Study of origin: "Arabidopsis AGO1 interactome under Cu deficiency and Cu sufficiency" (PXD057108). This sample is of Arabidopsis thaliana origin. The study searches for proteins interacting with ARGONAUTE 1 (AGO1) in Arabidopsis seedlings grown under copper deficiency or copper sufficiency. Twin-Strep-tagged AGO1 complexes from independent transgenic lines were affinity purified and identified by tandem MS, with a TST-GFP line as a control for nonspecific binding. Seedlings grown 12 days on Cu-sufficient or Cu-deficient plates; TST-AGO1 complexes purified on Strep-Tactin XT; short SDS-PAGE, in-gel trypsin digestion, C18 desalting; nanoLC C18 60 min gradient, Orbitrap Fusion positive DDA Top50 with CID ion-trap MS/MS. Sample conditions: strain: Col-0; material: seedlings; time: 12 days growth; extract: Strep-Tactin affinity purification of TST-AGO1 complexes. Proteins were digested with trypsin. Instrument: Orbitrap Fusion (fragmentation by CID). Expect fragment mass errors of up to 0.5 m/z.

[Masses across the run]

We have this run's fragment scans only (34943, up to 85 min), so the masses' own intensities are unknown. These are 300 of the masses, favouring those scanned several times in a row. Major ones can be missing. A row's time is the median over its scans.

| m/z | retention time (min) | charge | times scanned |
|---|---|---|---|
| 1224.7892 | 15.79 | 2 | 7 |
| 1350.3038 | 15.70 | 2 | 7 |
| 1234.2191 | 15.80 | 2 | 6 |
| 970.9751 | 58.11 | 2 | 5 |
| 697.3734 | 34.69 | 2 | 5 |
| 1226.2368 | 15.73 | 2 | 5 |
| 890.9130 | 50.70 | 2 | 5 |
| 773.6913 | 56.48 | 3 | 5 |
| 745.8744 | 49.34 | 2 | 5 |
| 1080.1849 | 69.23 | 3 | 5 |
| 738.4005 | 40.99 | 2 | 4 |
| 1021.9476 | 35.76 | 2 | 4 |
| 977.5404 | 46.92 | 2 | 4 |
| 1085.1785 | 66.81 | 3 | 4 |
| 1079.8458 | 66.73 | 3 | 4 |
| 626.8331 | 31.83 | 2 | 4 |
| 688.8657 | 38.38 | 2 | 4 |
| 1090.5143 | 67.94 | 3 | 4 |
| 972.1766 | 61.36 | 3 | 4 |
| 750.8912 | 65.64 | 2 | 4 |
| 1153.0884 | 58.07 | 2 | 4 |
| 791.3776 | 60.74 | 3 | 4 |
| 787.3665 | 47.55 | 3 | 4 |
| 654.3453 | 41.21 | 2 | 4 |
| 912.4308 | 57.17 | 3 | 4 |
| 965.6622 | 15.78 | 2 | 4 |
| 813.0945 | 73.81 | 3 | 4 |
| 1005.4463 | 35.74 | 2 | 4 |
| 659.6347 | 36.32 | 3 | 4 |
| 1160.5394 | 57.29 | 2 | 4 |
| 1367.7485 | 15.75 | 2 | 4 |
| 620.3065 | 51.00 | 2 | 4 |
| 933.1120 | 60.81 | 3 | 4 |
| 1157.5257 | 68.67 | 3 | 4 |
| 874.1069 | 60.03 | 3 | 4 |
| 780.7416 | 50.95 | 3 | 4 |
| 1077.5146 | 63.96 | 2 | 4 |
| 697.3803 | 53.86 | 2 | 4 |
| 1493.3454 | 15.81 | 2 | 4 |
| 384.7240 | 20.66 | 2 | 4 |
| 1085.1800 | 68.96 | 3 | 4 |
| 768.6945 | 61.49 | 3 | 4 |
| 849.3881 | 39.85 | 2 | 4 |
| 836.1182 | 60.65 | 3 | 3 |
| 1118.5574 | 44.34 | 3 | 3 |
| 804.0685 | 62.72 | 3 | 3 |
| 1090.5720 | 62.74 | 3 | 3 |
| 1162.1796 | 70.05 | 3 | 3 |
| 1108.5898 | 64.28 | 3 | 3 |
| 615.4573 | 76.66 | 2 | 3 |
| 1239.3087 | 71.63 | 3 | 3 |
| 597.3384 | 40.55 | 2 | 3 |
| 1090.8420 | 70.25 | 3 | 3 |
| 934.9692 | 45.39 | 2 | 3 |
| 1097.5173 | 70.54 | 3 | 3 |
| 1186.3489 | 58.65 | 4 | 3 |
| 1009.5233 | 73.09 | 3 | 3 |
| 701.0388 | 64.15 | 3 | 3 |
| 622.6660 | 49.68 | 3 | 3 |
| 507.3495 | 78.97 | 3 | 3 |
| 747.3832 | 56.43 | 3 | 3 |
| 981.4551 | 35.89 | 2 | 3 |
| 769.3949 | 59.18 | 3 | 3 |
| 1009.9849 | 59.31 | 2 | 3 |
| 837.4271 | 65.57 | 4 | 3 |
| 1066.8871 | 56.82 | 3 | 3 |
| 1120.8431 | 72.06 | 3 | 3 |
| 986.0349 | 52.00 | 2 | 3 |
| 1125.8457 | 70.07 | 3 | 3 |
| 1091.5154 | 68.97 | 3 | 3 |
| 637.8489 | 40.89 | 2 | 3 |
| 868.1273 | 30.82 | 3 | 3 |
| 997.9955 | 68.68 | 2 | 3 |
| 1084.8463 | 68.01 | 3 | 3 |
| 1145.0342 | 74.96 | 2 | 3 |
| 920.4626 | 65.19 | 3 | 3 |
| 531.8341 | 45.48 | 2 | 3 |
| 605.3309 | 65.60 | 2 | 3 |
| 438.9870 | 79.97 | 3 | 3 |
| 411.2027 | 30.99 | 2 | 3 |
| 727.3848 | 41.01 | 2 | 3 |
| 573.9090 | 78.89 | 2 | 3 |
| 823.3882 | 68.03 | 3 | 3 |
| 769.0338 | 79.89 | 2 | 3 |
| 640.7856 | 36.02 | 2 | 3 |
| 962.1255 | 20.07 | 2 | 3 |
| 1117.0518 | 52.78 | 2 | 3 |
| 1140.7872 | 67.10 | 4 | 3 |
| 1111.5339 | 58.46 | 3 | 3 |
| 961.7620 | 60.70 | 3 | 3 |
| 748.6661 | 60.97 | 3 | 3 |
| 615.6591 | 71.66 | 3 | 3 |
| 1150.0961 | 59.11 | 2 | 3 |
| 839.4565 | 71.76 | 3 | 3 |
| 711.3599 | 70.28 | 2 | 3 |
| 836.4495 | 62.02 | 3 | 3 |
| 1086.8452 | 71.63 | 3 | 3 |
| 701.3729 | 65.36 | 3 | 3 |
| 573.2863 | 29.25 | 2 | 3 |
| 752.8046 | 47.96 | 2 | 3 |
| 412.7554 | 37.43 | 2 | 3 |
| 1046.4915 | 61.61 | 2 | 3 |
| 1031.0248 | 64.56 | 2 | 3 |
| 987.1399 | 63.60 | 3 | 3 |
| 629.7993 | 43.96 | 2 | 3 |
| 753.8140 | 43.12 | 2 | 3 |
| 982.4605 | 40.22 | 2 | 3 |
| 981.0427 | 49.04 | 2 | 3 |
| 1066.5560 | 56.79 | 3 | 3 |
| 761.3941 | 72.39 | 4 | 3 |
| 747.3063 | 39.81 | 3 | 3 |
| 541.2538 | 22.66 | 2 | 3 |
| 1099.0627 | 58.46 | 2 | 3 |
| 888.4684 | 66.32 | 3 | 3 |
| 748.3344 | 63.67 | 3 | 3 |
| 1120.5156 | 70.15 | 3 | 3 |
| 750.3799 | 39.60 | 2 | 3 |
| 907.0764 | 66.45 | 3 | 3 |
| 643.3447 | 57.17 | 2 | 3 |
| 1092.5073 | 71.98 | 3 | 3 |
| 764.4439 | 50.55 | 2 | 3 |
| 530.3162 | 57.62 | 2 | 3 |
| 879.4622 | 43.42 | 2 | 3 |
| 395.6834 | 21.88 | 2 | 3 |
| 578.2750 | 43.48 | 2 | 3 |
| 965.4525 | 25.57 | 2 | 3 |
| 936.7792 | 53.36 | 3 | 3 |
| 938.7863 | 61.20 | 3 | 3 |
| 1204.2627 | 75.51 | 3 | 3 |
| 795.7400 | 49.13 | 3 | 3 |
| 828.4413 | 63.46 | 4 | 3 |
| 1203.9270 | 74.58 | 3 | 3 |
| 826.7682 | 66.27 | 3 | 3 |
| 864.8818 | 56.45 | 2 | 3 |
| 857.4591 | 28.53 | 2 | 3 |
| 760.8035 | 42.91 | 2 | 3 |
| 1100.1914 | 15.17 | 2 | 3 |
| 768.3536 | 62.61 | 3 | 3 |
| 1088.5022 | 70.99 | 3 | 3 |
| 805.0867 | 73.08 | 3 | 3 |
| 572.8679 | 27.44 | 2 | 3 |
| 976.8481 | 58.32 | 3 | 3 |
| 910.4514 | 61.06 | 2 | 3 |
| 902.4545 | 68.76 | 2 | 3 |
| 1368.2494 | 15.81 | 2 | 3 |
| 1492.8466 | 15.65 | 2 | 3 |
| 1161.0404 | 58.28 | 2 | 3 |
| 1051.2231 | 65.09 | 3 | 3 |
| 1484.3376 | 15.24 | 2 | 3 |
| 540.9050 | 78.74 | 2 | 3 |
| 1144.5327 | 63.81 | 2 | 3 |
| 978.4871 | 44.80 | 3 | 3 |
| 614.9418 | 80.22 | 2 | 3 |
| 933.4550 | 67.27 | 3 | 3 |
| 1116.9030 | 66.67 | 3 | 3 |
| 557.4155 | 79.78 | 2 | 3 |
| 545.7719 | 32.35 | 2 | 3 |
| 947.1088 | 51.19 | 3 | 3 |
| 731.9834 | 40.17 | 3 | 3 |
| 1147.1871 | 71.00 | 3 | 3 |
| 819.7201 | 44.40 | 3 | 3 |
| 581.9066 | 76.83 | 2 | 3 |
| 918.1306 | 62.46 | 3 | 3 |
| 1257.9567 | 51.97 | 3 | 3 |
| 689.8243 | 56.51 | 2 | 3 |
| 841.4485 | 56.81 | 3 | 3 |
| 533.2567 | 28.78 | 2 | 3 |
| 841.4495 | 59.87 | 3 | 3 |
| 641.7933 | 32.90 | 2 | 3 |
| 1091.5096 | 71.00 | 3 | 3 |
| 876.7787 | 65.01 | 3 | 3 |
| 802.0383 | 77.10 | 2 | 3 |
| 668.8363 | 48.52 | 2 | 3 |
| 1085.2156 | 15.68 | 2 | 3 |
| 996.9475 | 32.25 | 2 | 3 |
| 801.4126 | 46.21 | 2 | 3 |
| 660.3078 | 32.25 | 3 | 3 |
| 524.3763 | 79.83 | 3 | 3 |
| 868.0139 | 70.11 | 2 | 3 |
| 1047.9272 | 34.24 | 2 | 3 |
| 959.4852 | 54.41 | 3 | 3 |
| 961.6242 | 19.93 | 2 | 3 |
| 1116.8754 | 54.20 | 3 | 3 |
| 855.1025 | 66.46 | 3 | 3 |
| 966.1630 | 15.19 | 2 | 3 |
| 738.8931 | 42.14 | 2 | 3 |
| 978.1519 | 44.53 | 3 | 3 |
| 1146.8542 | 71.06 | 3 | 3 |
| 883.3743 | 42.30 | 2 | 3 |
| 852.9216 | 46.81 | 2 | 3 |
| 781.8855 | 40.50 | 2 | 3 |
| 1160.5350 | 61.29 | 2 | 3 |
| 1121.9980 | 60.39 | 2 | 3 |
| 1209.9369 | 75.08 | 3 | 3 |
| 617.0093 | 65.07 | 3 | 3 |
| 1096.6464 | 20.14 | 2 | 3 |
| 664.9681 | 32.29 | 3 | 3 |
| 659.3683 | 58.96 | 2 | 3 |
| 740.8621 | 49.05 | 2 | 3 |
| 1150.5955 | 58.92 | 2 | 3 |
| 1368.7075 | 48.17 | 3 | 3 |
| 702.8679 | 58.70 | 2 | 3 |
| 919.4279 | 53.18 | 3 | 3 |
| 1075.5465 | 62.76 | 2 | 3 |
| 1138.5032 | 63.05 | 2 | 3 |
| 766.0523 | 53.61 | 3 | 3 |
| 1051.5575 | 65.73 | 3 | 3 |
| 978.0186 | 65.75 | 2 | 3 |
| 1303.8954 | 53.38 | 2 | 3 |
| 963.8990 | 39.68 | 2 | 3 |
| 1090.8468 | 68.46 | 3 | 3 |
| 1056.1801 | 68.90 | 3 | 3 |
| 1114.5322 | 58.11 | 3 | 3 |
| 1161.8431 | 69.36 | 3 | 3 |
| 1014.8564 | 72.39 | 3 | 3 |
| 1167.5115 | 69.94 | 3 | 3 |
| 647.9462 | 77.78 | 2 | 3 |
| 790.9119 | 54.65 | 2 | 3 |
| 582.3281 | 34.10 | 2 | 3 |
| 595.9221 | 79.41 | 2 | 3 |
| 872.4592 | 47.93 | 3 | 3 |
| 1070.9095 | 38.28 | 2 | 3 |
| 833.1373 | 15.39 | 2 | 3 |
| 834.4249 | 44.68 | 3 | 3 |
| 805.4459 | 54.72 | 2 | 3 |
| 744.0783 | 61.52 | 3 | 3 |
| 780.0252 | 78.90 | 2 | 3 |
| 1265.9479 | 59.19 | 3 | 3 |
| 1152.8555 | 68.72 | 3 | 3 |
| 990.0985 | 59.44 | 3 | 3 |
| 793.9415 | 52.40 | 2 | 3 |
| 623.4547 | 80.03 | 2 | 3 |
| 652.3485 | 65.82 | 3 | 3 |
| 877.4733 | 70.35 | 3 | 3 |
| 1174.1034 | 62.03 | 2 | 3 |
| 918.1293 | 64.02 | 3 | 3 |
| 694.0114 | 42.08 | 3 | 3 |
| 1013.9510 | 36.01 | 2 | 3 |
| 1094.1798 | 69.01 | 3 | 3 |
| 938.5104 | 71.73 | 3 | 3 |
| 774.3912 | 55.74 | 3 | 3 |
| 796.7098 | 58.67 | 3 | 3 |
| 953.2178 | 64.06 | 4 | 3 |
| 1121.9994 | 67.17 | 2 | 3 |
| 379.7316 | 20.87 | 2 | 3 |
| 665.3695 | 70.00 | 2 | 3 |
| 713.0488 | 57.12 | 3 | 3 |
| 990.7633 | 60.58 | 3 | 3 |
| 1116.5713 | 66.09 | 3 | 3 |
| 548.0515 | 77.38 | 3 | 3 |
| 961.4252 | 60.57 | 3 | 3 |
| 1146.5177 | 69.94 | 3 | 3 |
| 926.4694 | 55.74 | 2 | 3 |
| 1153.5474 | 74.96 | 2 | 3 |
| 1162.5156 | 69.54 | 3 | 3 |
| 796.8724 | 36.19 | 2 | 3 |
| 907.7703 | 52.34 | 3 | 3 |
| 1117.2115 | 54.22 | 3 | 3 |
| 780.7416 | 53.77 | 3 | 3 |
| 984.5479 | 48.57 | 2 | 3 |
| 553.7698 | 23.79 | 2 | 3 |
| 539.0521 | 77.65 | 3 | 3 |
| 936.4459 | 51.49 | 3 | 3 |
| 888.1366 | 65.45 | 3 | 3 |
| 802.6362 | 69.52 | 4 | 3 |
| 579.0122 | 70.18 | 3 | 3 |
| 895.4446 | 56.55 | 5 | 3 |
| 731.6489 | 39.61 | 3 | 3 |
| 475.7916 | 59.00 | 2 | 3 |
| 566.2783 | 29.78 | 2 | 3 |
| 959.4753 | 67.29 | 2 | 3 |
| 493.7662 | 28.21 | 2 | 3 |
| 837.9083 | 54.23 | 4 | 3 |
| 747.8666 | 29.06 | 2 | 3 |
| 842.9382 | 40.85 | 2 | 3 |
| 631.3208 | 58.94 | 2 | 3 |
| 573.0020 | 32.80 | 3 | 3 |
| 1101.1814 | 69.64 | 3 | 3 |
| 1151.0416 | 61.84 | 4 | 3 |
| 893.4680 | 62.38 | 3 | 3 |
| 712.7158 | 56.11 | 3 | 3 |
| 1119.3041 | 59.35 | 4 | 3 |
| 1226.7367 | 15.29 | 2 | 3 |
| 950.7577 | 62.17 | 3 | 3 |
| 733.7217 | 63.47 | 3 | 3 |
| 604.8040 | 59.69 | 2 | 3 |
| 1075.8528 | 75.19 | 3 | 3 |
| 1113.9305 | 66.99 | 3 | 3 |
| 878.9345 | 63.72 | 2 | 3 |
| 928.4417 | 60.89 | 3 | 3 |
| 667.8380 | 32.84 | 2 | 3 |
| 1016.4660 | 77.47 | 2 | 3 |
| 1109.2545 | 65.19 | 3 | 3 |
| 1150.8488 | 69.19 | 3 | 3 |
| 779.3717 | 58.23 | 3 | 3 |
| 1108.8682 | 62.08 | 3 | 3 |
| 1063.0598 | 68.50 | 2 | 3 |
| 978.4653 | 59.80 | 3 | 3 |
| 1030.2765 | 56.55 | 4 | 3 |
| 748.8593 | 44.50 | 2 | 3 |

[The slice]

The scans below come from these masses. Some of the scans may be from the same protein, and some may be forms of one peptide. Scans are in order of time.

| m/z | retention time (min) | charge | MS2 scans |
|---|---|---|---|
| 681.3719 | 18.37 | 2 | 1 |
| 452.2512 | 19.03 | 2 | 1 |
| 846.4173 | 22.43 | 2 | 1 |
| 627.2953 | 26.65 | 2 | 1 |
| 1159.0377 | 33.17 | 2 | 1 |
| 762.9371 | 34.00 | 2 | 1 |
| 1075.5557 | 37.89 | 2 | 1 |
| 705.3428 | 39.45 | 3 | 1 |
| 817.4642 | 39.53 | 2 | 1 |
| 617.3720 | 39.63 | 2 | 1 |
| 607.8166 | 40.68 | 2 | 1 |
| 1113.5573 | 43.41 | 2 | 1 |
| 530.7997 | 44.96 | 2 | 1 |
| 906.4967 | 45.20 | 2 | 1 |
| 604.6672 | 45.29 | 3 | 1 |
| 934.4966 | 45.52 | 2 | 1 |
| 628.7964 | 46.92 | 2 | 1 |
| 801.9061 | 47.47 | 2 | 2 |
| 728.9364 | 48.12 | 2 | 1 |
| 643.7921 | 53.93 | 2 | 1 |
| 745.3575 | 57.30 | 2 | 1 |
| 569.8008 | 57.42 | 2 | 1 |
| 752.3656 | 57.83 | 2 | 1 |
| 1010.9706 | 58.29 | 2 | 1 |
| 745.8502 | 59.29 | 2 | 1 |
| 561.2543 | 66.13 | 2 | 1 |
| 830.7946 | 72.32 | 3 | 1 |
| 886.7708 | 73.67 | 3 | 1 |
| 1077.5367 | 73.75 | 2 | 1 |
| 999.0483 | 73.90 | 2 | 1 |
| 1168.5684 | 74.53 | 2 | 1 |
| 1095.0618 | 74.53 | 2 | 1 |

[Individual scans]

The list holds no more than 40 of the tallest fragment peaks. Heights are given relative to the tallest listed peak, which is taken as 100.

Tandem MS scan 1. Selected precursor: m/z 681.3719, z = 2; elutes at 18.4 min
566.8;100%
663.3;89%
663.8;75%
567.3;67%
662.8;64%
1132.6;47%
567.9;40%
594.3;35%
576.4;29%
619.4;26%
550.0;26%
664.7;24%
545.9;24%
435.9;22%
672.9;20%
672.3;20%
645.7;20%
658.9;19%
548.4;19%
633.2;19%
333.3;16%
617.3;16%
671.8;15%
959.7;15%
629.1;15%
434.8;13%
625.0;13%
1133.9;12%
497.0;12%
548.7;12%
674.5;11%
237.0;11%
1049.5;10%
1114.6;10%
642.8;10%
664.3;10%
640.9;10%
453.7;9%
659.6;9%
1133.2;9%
Proposed peptides:
  TKPSVSETEKQK	fairly high, 90%
Peak labels:
- y10²⁺, 566.8
- y5, 633.2
- precursor-H2O²⁺, 672.3
- b9, 959.7
- y10-H2O, 1114.6
- y10, 1132.6

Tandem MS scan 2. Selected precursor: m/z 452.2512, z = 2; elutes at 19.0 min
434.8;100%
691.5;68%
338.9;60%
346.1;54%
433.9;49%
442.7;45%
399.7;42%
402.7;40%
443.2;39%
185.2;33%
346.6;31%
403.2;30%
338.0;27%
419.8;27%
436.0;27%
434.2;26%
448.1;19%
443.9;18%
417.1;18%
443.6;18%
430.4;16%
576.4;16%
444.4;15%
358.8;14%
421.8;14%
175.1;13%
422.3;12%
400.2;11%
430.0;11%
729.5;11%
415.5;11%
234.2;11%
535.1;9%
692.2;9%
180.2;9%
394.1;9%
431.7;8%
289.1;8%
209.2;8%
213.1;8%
Proposed peptides:
  VLDKGTDR	high, 99%
Peak labels:
- y1, 175.1
- a2, 185.2
- b2, 213.1
- y6²⁺, 346.1
- y7²⁺, 402.7
- precursor-H2O²⁺, 443.2
- y4, 448.1
- y5, 576.4
- y6, 691.5
- b7, 729.5

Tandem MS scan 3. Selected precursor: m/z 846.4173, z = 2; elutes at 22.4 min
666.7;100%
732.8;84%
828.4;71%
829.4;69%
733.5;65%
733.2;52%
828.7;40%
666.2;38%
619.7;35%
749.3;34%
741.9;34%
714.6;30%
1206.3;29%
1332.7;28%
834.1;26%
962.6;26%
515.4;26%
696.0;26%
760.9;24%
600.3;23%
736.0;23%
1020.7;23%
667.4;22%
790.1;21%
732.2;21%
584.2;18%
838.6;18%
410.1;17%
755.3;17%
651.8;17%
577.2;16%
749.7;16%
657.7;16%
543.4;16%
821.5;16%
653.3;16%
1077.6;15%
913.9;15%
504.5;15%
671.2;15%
Proposed peptides:
  TASTPTGGGAAASTQQTGK	low, 60%
Peak labels:
- y5-H2O, 543.4
- y15²⁺, 666.7
- y7, 749.3
- y10, 962.6

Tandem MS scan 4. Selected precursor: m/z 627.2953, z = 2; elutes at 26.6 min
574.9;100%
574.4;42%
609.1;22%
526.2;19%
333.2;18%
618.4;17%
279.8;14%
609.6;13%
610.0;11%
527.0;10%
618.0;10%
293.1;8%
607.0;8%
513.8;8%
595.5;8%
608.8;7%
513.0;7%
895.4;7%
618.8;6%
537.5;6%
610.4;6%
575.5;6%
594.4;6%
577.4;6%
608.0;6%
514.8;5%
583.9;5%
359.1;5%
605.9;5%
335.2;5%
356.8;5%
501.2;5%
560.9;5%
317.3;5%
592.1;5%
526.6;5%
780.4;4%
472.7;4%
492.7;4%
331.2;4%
Proposed peptides:
  SDGVDGGESFKR	medium, 70%
Peak labels:
- a4, 331.2
- b4, 359.1
- y10²⁺, 526.2
- y4, 537.5
- y11-H2O²⁺, 574.9
- y11²⁺, 583.9
- precursor-H2O²⁺, 618.4
- y7, 780.4
- y8, 895.4

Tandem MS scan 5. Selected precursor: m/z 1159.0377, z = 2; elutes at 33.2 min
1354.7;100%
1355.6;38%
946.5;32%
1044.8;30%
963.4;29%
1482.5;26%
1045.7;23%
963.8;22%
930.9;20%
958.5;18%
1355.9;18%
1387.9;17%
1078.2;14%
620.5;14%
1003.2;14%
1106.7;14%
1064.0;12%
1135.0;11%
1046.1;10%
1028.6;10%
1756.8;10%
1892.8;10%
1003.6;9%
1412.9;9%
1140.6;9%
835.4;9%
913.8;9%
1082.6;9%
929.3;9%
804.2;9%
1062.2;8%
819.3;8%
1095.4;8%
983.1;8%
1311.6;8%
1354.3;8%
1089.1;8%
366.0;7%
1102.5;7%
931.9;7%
Proposed peptides:
  YVEASQYNRQDQPNSQFSR	low, 60%
Peak labels:
- b10²⁺, 620.5
- y7, 835.4
- y8-NH3, 946.5
- y8, 963.4
- b11, 1354.7
- b11+i, 1355.6
- b12, 1482.5

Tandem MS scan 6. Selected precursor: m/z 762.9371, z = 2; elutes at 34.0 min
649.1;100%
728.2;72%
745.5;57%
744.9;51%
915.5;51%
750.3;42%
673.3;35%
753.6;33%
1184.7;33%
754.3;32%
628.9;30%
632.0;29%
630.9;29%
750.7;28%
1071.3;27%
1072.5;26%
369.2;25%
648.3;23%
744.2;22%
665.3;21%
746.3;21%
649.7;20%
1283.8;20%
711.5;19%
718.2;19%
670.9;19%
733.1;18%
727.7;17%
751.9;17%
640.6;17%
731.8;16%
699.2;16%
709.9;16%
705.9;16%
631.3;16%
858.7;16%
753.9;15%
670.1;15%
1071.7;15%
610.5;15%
Proposed peptides:
  IKVIGVGGGGNNAVNR	fairly high, 90%
Peak labels:
- b6, 610.5
- b7-H2O, 649.7
- y7, 744.2
- precursor-H2O²⁺, 754.3
- y9, 858.7
- y10, 915.5
- y12, 1071.7
- y13, 1184.7
- y14, 1283.8

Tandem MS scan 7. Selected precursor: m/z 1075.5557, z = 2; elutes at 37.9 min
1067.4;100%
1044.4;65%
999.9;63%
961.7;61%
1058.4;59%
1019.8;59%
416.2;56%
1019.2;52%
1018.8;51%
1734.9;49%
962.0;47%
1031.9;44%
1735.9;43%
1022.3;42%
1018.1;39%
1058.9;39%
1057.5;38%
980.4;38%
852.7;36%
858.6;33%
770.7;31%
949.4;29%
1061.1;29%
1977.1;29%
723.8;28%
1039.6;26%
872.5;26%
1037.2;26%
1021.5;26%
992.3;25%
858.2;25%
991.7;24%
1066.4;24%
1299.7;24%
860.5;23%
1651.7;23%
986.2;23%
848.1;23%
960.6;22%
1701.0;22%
Proposed peptides:
  RTGPSSALPGPSPQQASDQLR	low, 60%
Peak labels:
- y3, 416.2
- b8, 770.7
- b11, 1021.5
- precursor-H2O²⁺, 1066.4
- precursor-NH3²⁺, 1067.4
- y16, 1651.7
- b18, 1734.9
- b18+i, 1735.9
- y20-NH3, 1977.1

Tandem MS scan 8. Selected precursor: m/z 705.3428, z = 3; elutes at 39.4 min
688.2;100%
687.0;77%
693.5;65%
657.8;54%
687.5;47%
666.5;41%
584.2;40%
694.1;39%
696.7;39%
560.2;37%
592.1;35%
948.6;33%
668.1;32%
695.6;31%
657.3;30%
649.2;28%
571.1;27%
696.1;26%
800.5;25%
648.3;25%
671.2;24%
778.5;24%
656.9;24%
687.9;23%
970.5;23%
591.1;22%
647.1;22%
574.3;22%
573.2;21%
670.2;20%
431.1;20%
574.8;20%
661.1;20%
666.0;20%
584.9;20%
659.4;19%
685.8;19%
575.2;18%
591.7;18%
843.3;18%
Proposed peptides:
  MEPQHSEQSLFLQQQQR	fairly high, 90%
Peak labels:
- y3, 431.1
- y9²⁺, 574.3
- b10²⁺, 584.2
- b11²⁺, 657.8
- y5, 687.5
- b13²⁺, 778.5
- y6, 800.5
- b16²⁺, 970.5

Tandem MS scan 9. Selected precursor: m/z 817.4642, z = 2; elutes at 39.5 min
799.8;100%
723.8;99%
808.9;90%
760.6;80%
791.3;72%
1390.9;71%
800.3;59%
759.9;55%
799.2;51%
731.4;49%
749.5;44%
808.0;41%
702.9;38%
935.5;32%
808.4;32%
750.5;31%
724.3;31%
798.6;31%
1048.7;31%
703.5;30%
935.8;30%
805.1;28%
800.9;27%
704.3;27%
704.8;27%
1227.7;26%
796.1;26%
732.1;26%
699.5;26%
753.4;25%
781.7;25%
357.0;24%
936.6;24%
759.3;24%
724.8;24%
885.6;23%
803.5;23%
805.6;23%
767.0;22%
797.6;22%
Proposed peptides:
  TAGKDLIADKLTYPK	high, 99%
Peak labels:
- b7, 699.5
- y12²⁺, 702.9
- y13²⁺, 731.4
- y6, 749.5
- b8-NH3, 753.4
- y14²⁺, 767.0
- precursor-H2O²⁺, 808.9
- b9, 885.6
- y8, 935.5
- y9, 1048.7
- b12, 1227.7
- b13, 1390.9

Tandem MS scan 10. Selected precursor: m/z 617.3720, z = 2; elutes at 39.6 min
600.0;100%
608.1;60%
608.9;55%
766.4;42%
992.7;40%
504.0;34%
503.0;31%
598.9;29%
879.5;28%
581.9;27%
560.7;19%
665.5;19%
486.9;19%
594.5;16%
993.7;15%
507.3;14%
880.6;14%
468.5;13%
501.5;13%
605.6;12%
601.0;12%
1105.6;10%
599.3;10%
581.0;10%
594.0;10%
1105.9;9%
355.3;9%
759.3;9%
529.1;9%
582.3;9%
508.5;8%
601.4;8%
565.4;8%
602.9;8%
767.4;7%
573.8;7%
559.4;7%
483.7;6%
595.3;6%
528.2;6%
Proposed peptides:
  KIILTASGGAFR	high, 99%
Peak labels:
- b3, 355.3
- b4, 468.5
- y5, 507.3
- y6, 594.5
- precursor-H2O²⁺, 608.1
- y7, 665.5
- y8, 766.4
- y9, 879.5
- y9+i, 880.6
- y10, 992.7
- y10+i, 993.7
- y11, 1105.6

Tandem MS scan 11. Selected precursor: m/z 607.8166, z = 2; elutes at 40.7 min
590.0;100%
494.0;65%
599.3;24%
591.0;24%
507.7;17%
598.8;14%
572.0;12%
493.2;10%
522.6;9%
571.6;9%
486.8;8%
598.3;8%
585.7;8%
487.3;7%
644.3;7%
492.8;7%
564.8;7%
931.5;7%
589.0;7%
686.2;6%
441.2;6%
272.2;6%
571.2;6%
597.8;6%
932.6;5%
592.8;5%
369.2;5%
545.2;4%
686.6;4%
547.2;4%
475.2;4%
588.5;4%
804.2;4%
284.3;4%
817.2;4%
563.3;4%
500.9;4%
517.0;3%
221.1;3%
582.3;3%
Proposed peptides:
  VAINMDPTTPR	fairly high, 90%
Peak labels:
- y2, 272.2
- b3, 284.3
- y9²⁺, 522.6
- y5, 571.6
- precursor-H2O²⁺, 598.8
- b6, 644.3
- y6, 686.2
- y7, 817.2
- y8, 931.5
- y8+i, 932.6

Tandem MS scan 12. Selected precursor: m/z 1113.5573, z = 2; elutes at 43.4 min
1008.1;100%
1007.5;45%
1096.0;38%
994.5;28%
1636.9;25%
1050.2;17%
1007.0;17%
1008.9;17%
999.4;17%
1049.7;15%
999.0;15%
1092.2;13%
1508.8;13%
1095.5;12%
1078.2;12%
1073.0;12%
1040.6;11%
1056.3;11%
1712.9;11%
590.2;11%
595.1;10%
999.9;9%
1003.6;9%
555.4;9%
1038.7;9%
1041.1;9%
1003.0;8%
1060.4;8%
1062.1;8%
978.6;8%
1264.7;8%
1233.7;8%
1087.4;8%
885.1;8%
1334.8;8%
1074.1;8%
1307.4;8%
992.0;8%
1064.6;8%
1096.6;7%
Proposed peptides:
  VIRDFMIQGGDFEKGNGTGGK	fairly high, 90%
Peak labels:
- y11²⁺, 555.4
- y7, 590.2
- y10, 994.5
- b8, 1003.6
- y19²⁺, 1007.5
- b20²⁺, 1040.6
- b9, 1060.4
- b13, 1508.8
- b14, 1636.9

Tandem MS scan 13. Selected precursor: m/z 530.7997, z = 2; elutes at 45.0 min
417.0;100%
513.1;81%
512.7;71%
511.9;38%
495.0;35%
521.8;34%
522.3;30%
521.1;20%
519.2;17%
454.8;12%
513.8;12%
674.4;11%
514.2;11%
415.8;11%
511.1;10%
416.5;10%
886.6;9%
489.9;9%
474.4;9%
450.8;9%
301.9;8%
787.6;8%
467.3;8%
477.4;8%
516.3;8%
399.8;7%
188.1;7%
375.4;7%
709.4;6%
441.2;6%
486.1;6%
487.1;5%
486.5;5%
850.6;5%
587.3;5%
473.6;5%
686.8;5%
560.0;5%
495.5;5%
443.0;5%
Proposed peptides:
  SSVLEAVEVK	medium, 80%
Peak labels:
- y3, 375.4
- y4, 474.4
- b5, 516.3
- precursor-H2O²⁺, 521.8
- b6, 587.3
- y6, 674.4
- y7, 787.6
- y8, 886.6

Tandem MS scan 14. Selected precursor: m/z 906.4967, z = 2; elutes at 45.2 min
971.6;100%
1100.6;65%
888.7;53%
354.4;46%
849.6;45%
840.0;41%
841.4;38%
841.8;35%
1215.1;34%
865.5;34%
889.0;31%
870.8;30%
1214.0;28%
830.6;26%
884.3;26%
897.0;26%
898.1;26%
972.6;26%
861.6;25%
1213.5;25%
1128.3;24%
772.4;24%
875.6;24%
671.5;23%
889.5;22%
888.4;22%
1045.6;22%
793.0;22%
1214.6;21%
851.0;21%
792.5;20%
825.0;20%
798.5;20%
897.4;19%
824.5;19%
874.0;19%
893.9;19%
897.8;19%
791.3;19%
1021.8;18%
Proposed peptides:
  NLGSVKLEPQQIQAMR	fairly high, 90%
Peak labels:
- b4-H2O, 354.4
- y11²⁺, 671.5
- y14²⁺, 793.0
- b8-NH3, 824.5
- b8, 841.4
- y15²⁺, 849.6
- y8, 971.6
- y8+i, 972.6
- y9, 1100.6
- y10, 1214.0

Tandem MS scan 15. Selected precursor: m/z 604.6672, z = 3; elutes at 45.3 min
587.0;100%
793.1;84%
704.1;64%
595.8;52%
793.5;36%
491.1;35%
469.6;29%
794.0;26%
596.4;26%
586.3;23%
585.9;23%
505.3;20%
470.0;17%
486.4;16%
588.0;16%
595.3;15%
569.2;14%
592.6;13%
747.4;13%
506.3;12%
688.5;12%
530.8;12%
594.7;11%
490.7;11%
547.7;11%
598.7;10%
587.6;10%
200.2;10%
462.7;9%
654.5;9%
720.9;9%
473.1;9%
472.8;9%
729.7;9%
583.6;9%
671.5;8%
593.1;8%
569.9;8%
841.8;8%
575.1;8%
Proposed peptides:
  NLGSVKLEPQQIQAMR	fairly high, 90%
Peak labels:
- a2, 200.2
- b9²⁺, 470.0
- y8²⁺, 486.4
- y4, 505.3
- b12²⁺, 654.5
- y11²⁺, 671.5
- y12²⁺, 720.9
- y14²⁺, 793.1

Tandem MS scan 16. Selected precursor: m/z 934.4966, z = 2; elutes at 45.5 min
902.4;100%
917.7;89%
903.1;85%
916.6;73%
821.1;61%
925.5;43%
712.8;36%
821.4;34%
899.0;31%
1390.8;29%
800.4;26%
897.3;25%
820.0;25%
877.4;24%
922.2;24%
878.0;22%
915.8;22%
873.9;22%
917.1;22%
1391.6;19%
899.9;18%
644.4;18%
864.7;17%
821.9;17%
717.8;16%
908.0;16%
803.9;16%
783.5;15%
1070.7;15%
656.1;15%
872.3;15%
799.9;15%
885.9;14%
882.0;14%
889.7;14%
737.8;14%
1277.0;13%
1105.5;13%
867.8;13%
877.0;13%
Proposed peptides:
  NLHLNGNYGGALGANALAK	fairly high, 90%
Peak labels:
- y7, 644.4
- y17²⁺, 821.1
- precursor-H2O²⁺, 925.5
- y12, 1105.5
- y15, 1390.8

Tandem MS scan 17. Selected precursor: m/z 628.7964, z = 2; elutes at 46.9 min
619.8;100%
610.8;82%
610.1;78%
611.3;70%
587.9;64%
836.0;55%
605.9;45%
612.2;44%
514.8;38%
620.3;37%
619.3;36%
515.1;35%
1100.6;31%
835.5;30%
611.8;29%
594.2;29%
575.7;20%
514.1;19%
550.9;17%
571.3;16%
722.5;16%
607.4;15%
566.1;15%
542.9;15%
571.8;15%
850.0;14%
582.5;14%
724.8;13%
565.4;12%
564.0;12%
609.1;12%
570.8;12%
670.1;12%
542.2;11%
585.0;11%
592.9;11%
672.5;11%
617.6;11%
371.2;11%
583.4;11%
Proposed peptides: unidentified

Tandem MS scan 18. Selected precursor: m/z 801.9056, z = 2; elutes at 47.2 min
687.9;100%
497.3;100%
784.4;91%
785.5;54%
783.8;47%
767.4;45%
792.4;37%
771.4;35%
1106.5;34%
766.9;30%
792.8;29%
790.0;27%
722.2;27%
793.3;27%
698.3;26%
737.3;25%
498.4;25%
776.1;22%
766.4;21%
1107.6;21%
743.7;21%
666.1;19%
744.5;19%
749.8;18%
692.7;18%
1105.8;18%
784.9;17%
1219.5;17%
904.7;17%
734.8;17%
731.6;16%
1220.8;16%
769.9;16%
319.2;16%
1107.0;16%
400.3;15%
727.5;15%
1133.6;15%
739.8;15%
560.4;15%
Proposed peptides: no reliable match

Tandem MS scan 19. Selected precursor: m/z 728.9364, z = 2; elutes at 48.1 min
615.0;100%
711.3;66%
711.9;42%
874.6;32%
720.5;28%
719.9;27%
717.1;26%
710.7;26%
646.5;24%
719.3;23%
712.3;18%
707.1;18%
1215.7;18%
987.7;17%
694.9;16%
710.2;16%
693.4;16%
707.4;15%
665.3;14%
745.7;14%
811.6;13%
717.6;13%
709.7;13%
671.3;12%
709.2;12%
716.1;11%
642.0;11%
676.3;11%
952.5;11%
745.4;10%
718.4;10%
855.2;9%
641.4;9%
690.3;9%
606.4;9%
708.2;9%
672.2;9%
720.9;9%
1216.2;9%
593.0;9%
Proposed peptides:
  IKDILEVPTTSLK	high, 99%
Peak labels:
- y6, 646.5
- precursor-H2O²⁺, 719.9
- y7, 745.7
- b7, 811.6
- y8, 874.6
- y9, 987.7
- y11, 1215.7

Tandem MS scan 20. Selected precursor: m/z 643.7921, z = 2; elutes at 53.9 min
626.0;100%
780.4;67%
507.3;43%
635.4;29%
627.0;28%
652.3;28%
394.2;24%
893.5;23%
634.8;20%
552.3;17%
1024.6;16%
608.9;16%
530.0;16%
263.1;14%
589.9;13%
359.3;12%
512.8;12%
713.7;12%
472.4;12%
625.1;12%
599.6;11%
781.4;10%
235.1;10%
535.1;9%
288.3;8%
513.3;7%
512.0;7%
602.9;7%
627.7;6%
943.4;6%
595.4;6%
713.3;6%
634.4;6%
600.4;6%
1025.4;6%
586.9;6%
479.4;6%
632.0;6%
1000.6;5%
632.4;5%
Proposed peptides:
  DFMIQGGDFEK	high, 99%
Peak labels:
- a2, 235.1
- b2, 263.1
- b3, 394.2
- a4, 479.4
- b4, 507.3
- y9²⁺, 512.8
- y5, 595.4
- y6-H2O, 634.4
- precursor-H2O²⁺, 634.8
- y6, 652.3
- y7, 780.4
- y7+i, 781.4
- y8, 893.5
- y9, 1024.6
- y9+i, 1025.4

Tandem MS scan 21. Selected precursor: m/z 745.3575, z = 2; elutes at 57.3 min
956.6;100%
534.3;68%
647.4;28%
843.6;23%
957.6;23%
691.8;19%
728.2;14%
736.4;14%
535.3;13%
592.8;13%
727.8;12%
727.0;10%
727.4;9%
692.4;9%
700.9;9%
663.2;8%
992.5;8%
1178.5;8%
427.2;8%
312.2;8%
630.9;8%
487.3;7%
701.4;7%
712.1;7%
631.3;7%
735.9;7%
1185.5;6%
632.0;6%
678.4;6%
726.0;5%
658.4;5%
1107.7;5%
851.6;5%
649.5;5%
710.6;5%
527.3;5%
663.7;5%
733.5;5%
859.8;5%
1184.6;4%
Proposed peptides:
  VVIADC[Carbamidomethyl]GQLPMSEA	high, 99%
Peak labels:
- b3, 312.2
- y5, 534.3
- y5+i, 535.3
- y6, 647.4
- b6, 658.4
- precursor-H2O²⁺, 736.4
- b8, 843.6
- b9, 956.6
- b9+i, 957.6
- y9, 992.5
- y10, 1107.7
- y11, 1178.5
- b11, 1184.6

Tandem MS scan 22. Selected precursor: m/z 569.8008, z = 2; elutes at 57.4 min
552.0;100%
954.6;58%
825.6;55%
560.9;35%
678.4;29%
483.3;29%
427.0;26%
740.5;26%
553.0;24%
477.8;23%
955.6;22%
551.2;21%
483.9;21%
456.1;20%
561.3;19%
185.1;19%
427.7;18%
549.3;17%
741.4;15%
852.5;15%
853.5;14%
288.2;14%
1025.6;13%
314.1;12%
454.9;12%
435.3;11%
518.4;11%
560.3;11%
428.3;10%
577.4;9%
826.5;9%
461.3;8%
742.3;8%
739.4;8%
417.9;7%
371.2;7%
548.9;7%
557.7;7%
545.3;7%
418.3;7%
Proposed peptides:
  IAEFENFLR	high, 99%
Peak labels:
- b2, 185.1
- y2, 288.2
- b3, 314.1
- y3-NH3, 418.3
- y3, 435.3
- b4, 461.3
- y7²⁺, 477.8
- y4, 549.3
- precursor-H2O²⁺, 560.9
- y5, 678.4
- y6, 825.6
- y6+i, 826.5
- y7, 954.6
- y7+i, 955.6
- y8, 1025.6

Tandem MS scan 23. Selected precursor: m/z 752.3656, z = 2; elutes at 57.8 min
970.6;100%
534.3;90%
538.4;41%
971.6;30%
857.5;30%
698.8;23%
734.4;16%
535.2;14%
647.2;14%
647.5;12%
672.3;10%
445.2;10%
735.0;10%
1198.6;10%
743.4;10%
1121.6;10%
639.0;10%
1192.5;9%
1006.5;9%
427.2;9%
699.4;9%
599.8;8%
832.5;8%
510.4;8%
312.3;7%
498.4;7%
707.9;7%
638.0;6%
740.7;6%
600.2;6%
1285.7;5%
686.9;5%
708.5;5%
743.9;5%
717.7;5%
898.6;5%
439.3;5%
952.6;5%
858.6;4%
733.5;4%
Against scan 21, this peptide measures about 14.02 Da heavier. Recurring here: scan 21's b3, y5 and y6. Shifted by that mass: that scan's b6 to 672.3, b8 to 857.5, b9 to 970.6, b11 to 1198.6, y9 to 1006.5.
Proposed peptides:
  VVIADC[Propionamide]GQLPMSEA	fairly high, 90%
Peak labels:
- b3, 312.3
- b5, 498.4
- y5, 534.3
- y5+i, 535.2
- y6, 647.2
- b6, 672.3
- precursor-H2O²⁺, 743.4
- y8, 832.5
- b8, 857.5
- b8+i, 858.6
- b9-H2O, 952.6
- b9, 970.6
- b9+i, 971.6
- y9, 1006.5
- y10, 1121.6
- y11, 1192.5
- b11, 1198.6
- b12, 1285.7

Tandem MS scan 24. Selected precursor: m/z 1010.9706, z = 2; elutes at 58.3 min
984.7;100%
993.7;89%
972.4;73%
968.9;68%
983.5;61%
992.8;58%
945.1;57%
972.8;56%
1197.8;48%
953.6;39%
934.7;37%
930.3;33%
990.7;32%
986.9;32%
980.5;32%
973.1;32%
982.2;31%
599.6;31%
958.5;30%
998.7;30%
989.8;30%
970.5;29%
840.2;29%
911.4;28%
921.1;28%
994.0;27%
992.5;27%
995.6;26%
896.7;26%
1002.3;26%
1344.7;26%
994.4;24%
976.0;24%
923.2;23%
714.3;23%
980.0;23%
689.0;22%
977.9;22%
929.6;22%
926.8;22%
Proposed peptides:
  AYAENGAFDVGVLDSSSYR	fairly high, 90%
Peak labels:
- y5 or y11²⁺, 599.6
- y6, 714.3
- y8, 926.8
- y9, 983.5
- precursor-H2O²⁺, 1002.3
- y11, 1197.8
- y12, 1344.7

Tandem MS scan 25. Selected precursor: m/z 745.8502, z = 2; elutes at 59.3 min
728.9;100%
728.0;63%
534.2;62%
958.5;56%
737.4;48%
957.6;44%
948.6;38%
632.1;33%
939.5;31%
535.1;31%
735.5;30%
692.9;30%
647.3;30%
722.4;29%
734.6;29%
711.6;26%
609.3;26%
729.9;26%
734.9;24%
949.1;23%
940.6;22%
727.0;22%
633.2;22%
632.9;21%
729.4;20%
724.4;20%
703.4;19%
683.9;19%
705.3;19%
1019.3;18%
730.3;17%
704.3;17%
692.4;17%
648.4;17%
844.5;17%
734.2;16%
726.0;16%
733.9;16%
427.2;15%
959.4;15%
Relative to scan 23, this peptide measures about 13.03 Da lighter. The peaks in common include scan 23's y5 and y6. Moved by the same mass: scan 23's b8 to 844.5, b9 to 957.6.
Proposed peptides:
  VVIADC[Carbamidomethyl]GQ[Deamidated]LPMSEA	low, 55%
Peak labels:
- y5, 534.2
- y6, 647.3
- b8, 844.5
- b9-H2O, 939.5
- b9-H2O+i, 940.6
- b9, 957.6

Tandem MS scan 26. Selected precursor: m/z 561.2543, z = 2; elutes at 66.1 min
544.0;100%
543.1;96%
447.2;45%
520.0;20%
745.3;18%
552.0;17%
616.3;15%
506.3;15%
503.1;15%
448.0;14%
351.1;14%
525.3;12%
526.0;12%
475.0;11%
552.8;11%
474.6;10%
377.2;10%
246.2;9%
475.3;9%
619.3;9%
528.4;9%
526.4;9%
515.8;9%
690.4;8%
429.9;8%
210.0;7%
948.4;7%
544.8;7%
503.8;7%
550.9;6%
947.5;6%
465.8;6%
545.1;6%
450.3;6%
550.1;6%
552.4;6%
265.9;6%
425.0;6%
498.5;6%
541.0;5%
Proposed peptides:
  [Acetyl]-MEEALEMAR	high, 99%
Peak labels:
- y2, 246.2
- y3, 377.2
- y8-H2O²⁺, 465.8
- y8²⁺, 475.0
- b4, 503.1
- y4, 506.3
- precursor-H2O²⁺, 552.4
- b5, 616.3
- y5, 619.3
- y6, 690.4
- b6, 745.3
- b8, 947.5
- y8, 948.4

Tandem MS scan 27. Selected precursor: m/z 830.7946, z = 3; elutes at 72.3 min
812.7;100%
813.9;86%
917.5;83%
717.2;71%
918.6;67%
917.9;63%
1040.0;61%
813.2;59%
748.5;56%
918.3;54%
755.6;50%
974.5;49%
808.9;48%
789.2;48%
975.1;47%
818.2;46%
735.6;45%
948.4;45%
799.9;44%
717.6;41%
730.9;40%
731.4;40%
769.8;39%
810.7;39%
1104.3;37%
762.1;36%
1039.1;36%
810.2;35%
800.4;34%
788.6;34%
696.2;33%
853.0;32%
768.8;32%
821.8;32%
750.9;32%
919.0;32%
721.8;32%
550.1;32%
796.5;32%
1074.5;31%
Proposed peptides: not identified

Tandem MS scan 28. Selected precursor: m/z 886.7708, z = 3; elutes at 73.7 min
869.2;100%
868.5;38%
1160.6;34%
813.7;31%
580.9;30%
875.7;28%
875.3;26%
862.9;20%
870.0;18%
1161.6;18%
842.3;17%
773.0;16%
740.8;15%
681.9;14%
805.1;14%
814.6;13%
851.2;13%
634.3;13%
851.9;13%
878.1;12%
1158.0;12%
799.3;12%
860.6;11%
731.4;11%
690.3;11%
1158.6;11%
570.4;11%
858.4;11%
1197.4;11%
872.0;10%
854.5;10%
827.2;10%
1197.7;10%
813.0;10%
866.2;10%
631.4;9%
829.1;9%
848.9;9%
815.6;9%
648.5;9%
Proposed peptides:
  DLDPSGWELALVTTPSNDISAATER	fairly high, 90%
Peak labels:
- y11²⁺, 580.9
- y12²⁺, 631.4
- y6, 634.3
- y13²⁺, 681.9
- y14²⁺, 731.4
- b16²⁺, 842.3
- y22²⁺, 1158.0
- y11, 1160.6
- y11+i, 1161.6
- b11, 1197.7

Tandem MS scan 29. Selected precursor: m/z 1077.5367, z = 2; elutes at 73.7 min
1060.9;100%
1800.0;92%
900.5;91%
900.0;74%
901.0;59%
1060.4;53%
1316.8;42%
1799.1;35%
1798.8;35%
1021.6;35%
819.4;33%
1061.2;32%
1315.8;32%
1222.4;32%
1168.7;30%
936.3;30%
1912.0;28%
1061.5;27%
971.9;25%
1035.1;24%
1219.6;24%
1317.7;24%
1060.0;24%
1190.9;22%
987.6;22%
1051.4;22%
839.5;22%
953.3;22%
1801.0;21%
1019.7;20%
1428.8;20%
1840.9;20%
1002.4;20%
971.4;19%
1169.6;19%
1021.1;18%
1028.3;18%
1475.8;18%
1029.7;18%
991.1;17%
Proposed peptides:
  AAAAAPC[Carbamidomethyl]ILFFDEFDSIAPK	fairly high, 90%
Peak labels:
- b9, 839.5
- y15²⁺, 900.0
- y17²⁺, 971.4
- y9, 1021.6
- y10, 1168.7
- y10+i, 1169.6
- y11, 1315.8
- y12, 1428.8
- y15, 1799.1

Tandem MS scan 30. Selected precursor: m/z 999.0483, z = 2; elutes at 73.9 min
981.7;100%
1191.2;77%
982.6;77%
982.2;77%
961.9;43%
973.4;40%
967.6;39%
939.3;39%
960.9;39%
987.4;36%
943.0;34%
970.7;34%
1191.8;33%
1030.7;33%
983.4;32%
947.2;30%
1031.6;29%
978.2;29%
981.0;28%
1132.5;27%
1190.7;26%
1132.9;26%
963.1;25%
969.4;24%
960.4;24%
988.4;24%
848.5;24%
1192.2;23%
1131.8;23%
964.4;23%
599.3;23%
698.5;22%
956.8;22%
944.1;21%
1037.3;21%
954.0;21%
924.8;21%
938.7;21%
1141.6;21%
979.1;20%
Proposed peptides: no confident match

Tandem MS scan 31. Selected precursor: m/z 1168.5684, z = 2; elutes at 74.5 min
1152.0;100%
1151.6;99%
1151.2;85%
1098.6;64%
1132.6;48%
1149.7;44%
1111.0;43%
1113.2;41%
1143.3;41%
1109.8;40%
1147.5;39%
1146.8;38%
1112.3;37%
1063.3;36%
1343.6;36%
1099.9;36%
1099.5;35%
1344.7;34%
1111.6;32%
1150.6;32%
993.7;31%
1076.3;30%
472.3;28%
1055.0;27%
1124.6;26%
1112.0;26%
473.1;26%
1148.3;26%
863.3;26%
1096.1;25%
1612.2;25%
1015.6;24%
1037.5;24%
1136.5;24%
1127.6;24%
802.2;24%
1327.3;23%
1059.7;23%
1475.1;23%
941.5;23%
Proposed peptides:
  [Acetyl]-METEAVVNTVAGVDC[Carbamidomethyl]FVSLPR	low, 60%
Peak labels:
- y4, 472.3
- b7, 802.2
- y8, 993.7
- b10-H2O, 1098.6
- b10-H2O+i, 1099.5
- y10, 1149.7
- y10+i, 1150.6
- b13, 1343.6
- b13+i, 1344.7

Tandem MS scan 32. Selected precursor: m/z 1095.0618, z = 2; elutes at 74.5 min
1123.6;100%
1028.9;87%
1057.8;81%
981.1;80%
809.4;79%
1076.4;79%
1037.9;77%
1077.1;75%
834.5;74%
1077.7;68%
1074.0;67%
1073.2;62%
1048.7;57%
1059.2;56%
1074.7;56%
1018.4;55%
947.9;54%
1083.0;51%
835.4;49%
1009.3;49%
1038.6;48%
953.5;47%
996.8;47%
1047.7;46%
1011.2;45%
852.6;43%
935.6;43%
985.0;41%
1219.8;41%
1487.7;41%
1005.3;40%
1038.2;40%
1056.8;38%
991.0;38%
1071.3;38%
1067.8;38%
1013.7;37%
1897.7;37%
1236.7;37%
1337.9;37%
Proposed peptides:
  [Gln->pyro-Glu]-QLAGGLDTLTLNSLYDDGALR	fairly high, 90%
Peak labels:
- y7, 809.4
- b9, 852.6
- b10, 953.5
- y9, 1009.3
- y10, 1123.6
- y11, 1236.7
- y12, 1337.9

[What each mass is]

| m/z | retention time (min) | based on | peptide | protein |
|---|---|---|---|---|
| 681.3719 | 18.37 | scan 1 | TKPSVSETEKQK | PEX1 |
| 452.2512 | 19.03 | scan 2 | VLDKGTDR | PEX1 |
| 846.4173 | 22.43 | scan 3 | TASTPTGGGAAASTQQTGK (uncertain) | CG1, if the peptide is right |
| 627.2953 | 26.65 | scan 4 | SDGVDGGESFKR (uncertain) | CID11, if the peptide is right |
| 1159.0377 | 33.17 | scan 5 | YVEASQYNRQDQPNSQFSR (uncertain) | EIF(ISO)4G1, if the peptide is right |
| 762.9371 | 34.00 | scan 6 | IKVIGVGGGGNNAVNR | FTSZ1 |
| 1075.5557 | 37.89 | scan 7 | RTGPSSALPGPSPQQASDQLR (uncertain) | SEU, if the peptide is right |
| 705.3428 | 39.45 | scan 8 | MEPQHSEQSLFLQQQQR | SEU |
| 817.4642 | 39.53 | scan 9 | TAGKDLIADKLTYPK | GGPPS1 (or a close relative) |
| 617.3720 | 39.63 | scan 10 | KIILTASGGAFR | DXR |
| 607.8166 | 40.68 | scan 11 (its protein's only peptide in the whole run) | VAINMDPTTPR | PER50 (rests on one peptide) |
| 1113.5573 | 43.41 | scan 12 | VIRDFMIQGGDFEKGNGTGGK | PNSL5 |
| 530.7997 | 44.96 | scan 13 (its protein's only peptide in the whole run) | SSVLEAVEVK (uncertain) | BBD2, if the peptide is right (rests on one peptide) |
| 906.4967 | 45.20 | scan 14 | NLGSVKLEPQQIQAMR | SEU |
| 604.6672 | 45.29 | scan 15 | NLGSVKLEPQQIQAMR | SEU |
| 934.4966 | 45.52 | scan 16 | NLHLNGNYGGALGANALAK | RNI-like superfamily protein (Q93ZV8) |
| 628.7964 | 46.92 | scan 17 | not assigned | - |
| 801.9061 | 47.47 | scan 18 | not assigned | - |
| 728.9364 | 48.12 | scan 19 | IKDILEVPTTSLK | HXK1 |
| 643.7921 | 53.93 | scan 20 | DFMIQGGDFEK | PNSL5 |
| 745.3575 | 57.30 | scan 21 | VVIADC[Carbamidomethyl]GQLPMSEA | PNSL5 |
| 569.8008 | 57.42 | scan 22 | IAEFENFLR | CG1 |
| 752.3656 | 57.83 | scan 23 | VVIADC[Propionamide]GQLPMSEA | PNSL5 |
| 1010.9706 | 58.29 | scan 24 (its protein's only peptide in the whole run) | AYAENGAFDVGVLDSSSYR | PKP3 (rests on one peptide) |
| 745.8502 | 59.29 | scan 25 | VVIADC[Carbamidomethyl]GQ[Deamidated]LPMSEA (uncertain) | PNSL5, if the peptide is right |
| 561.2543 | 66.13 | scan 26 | [Acetyl]-MEEALEMAR | CLASP |
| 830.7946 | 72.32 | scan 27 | not assigned | - |
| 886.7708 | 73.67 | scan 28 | DLDPSGWELALVTTPSNDISAATER | At1g14910 |
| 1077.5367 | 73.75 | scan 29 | AAAAAPC[Carbamidomethyl]ILFFDEFDSIAPK | PEX1 |
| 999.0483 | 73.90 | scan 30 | not assigned | - |
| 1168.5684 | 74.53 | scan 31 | [Acetyl]-METEAVVNTVAGVDC[Carbamidomethyl]FVSLPR (uncertain) | PEX1, if the peptide is right |
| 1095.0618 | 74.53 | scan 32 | [Gln->pyro-Glu]-QLAGGLDTLTLNSLYDDGALR | At1g14910 |

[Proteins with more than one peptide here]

- Scans 1, 2 and 29: 3 peptides of Peroxisomal ATPase PEX1 (PEX1, Q9FNP1). These scans cover residues 359-366, 933-952 and 1093-1104 of its 1130 residues. Scan 31 may belong here too.
- Scans 8, 14 and 15: 2 peptides of Transcriptional corepressor SEUSS (SEU, Q8W234). These scans cover residues 195-210 and 217-233 of its 877 residues. Scan 7 may belong here too.
- Scans 12, 20, 21 and 23: 3 peptides of Photosynthetic NDH subunit of lumenal location 5, chloroplastic (PNSL5, Q9ASS6). These scans cover residues 145-165 and 246-259 of its 259 residues. Scan 25 may belong here too.
- Scans 28 and 32: 2 peptides of Putative clathrin assembly protein At1g14910 (At1g14910, P94017). These scans cover residues 421-466 of its 692 residues.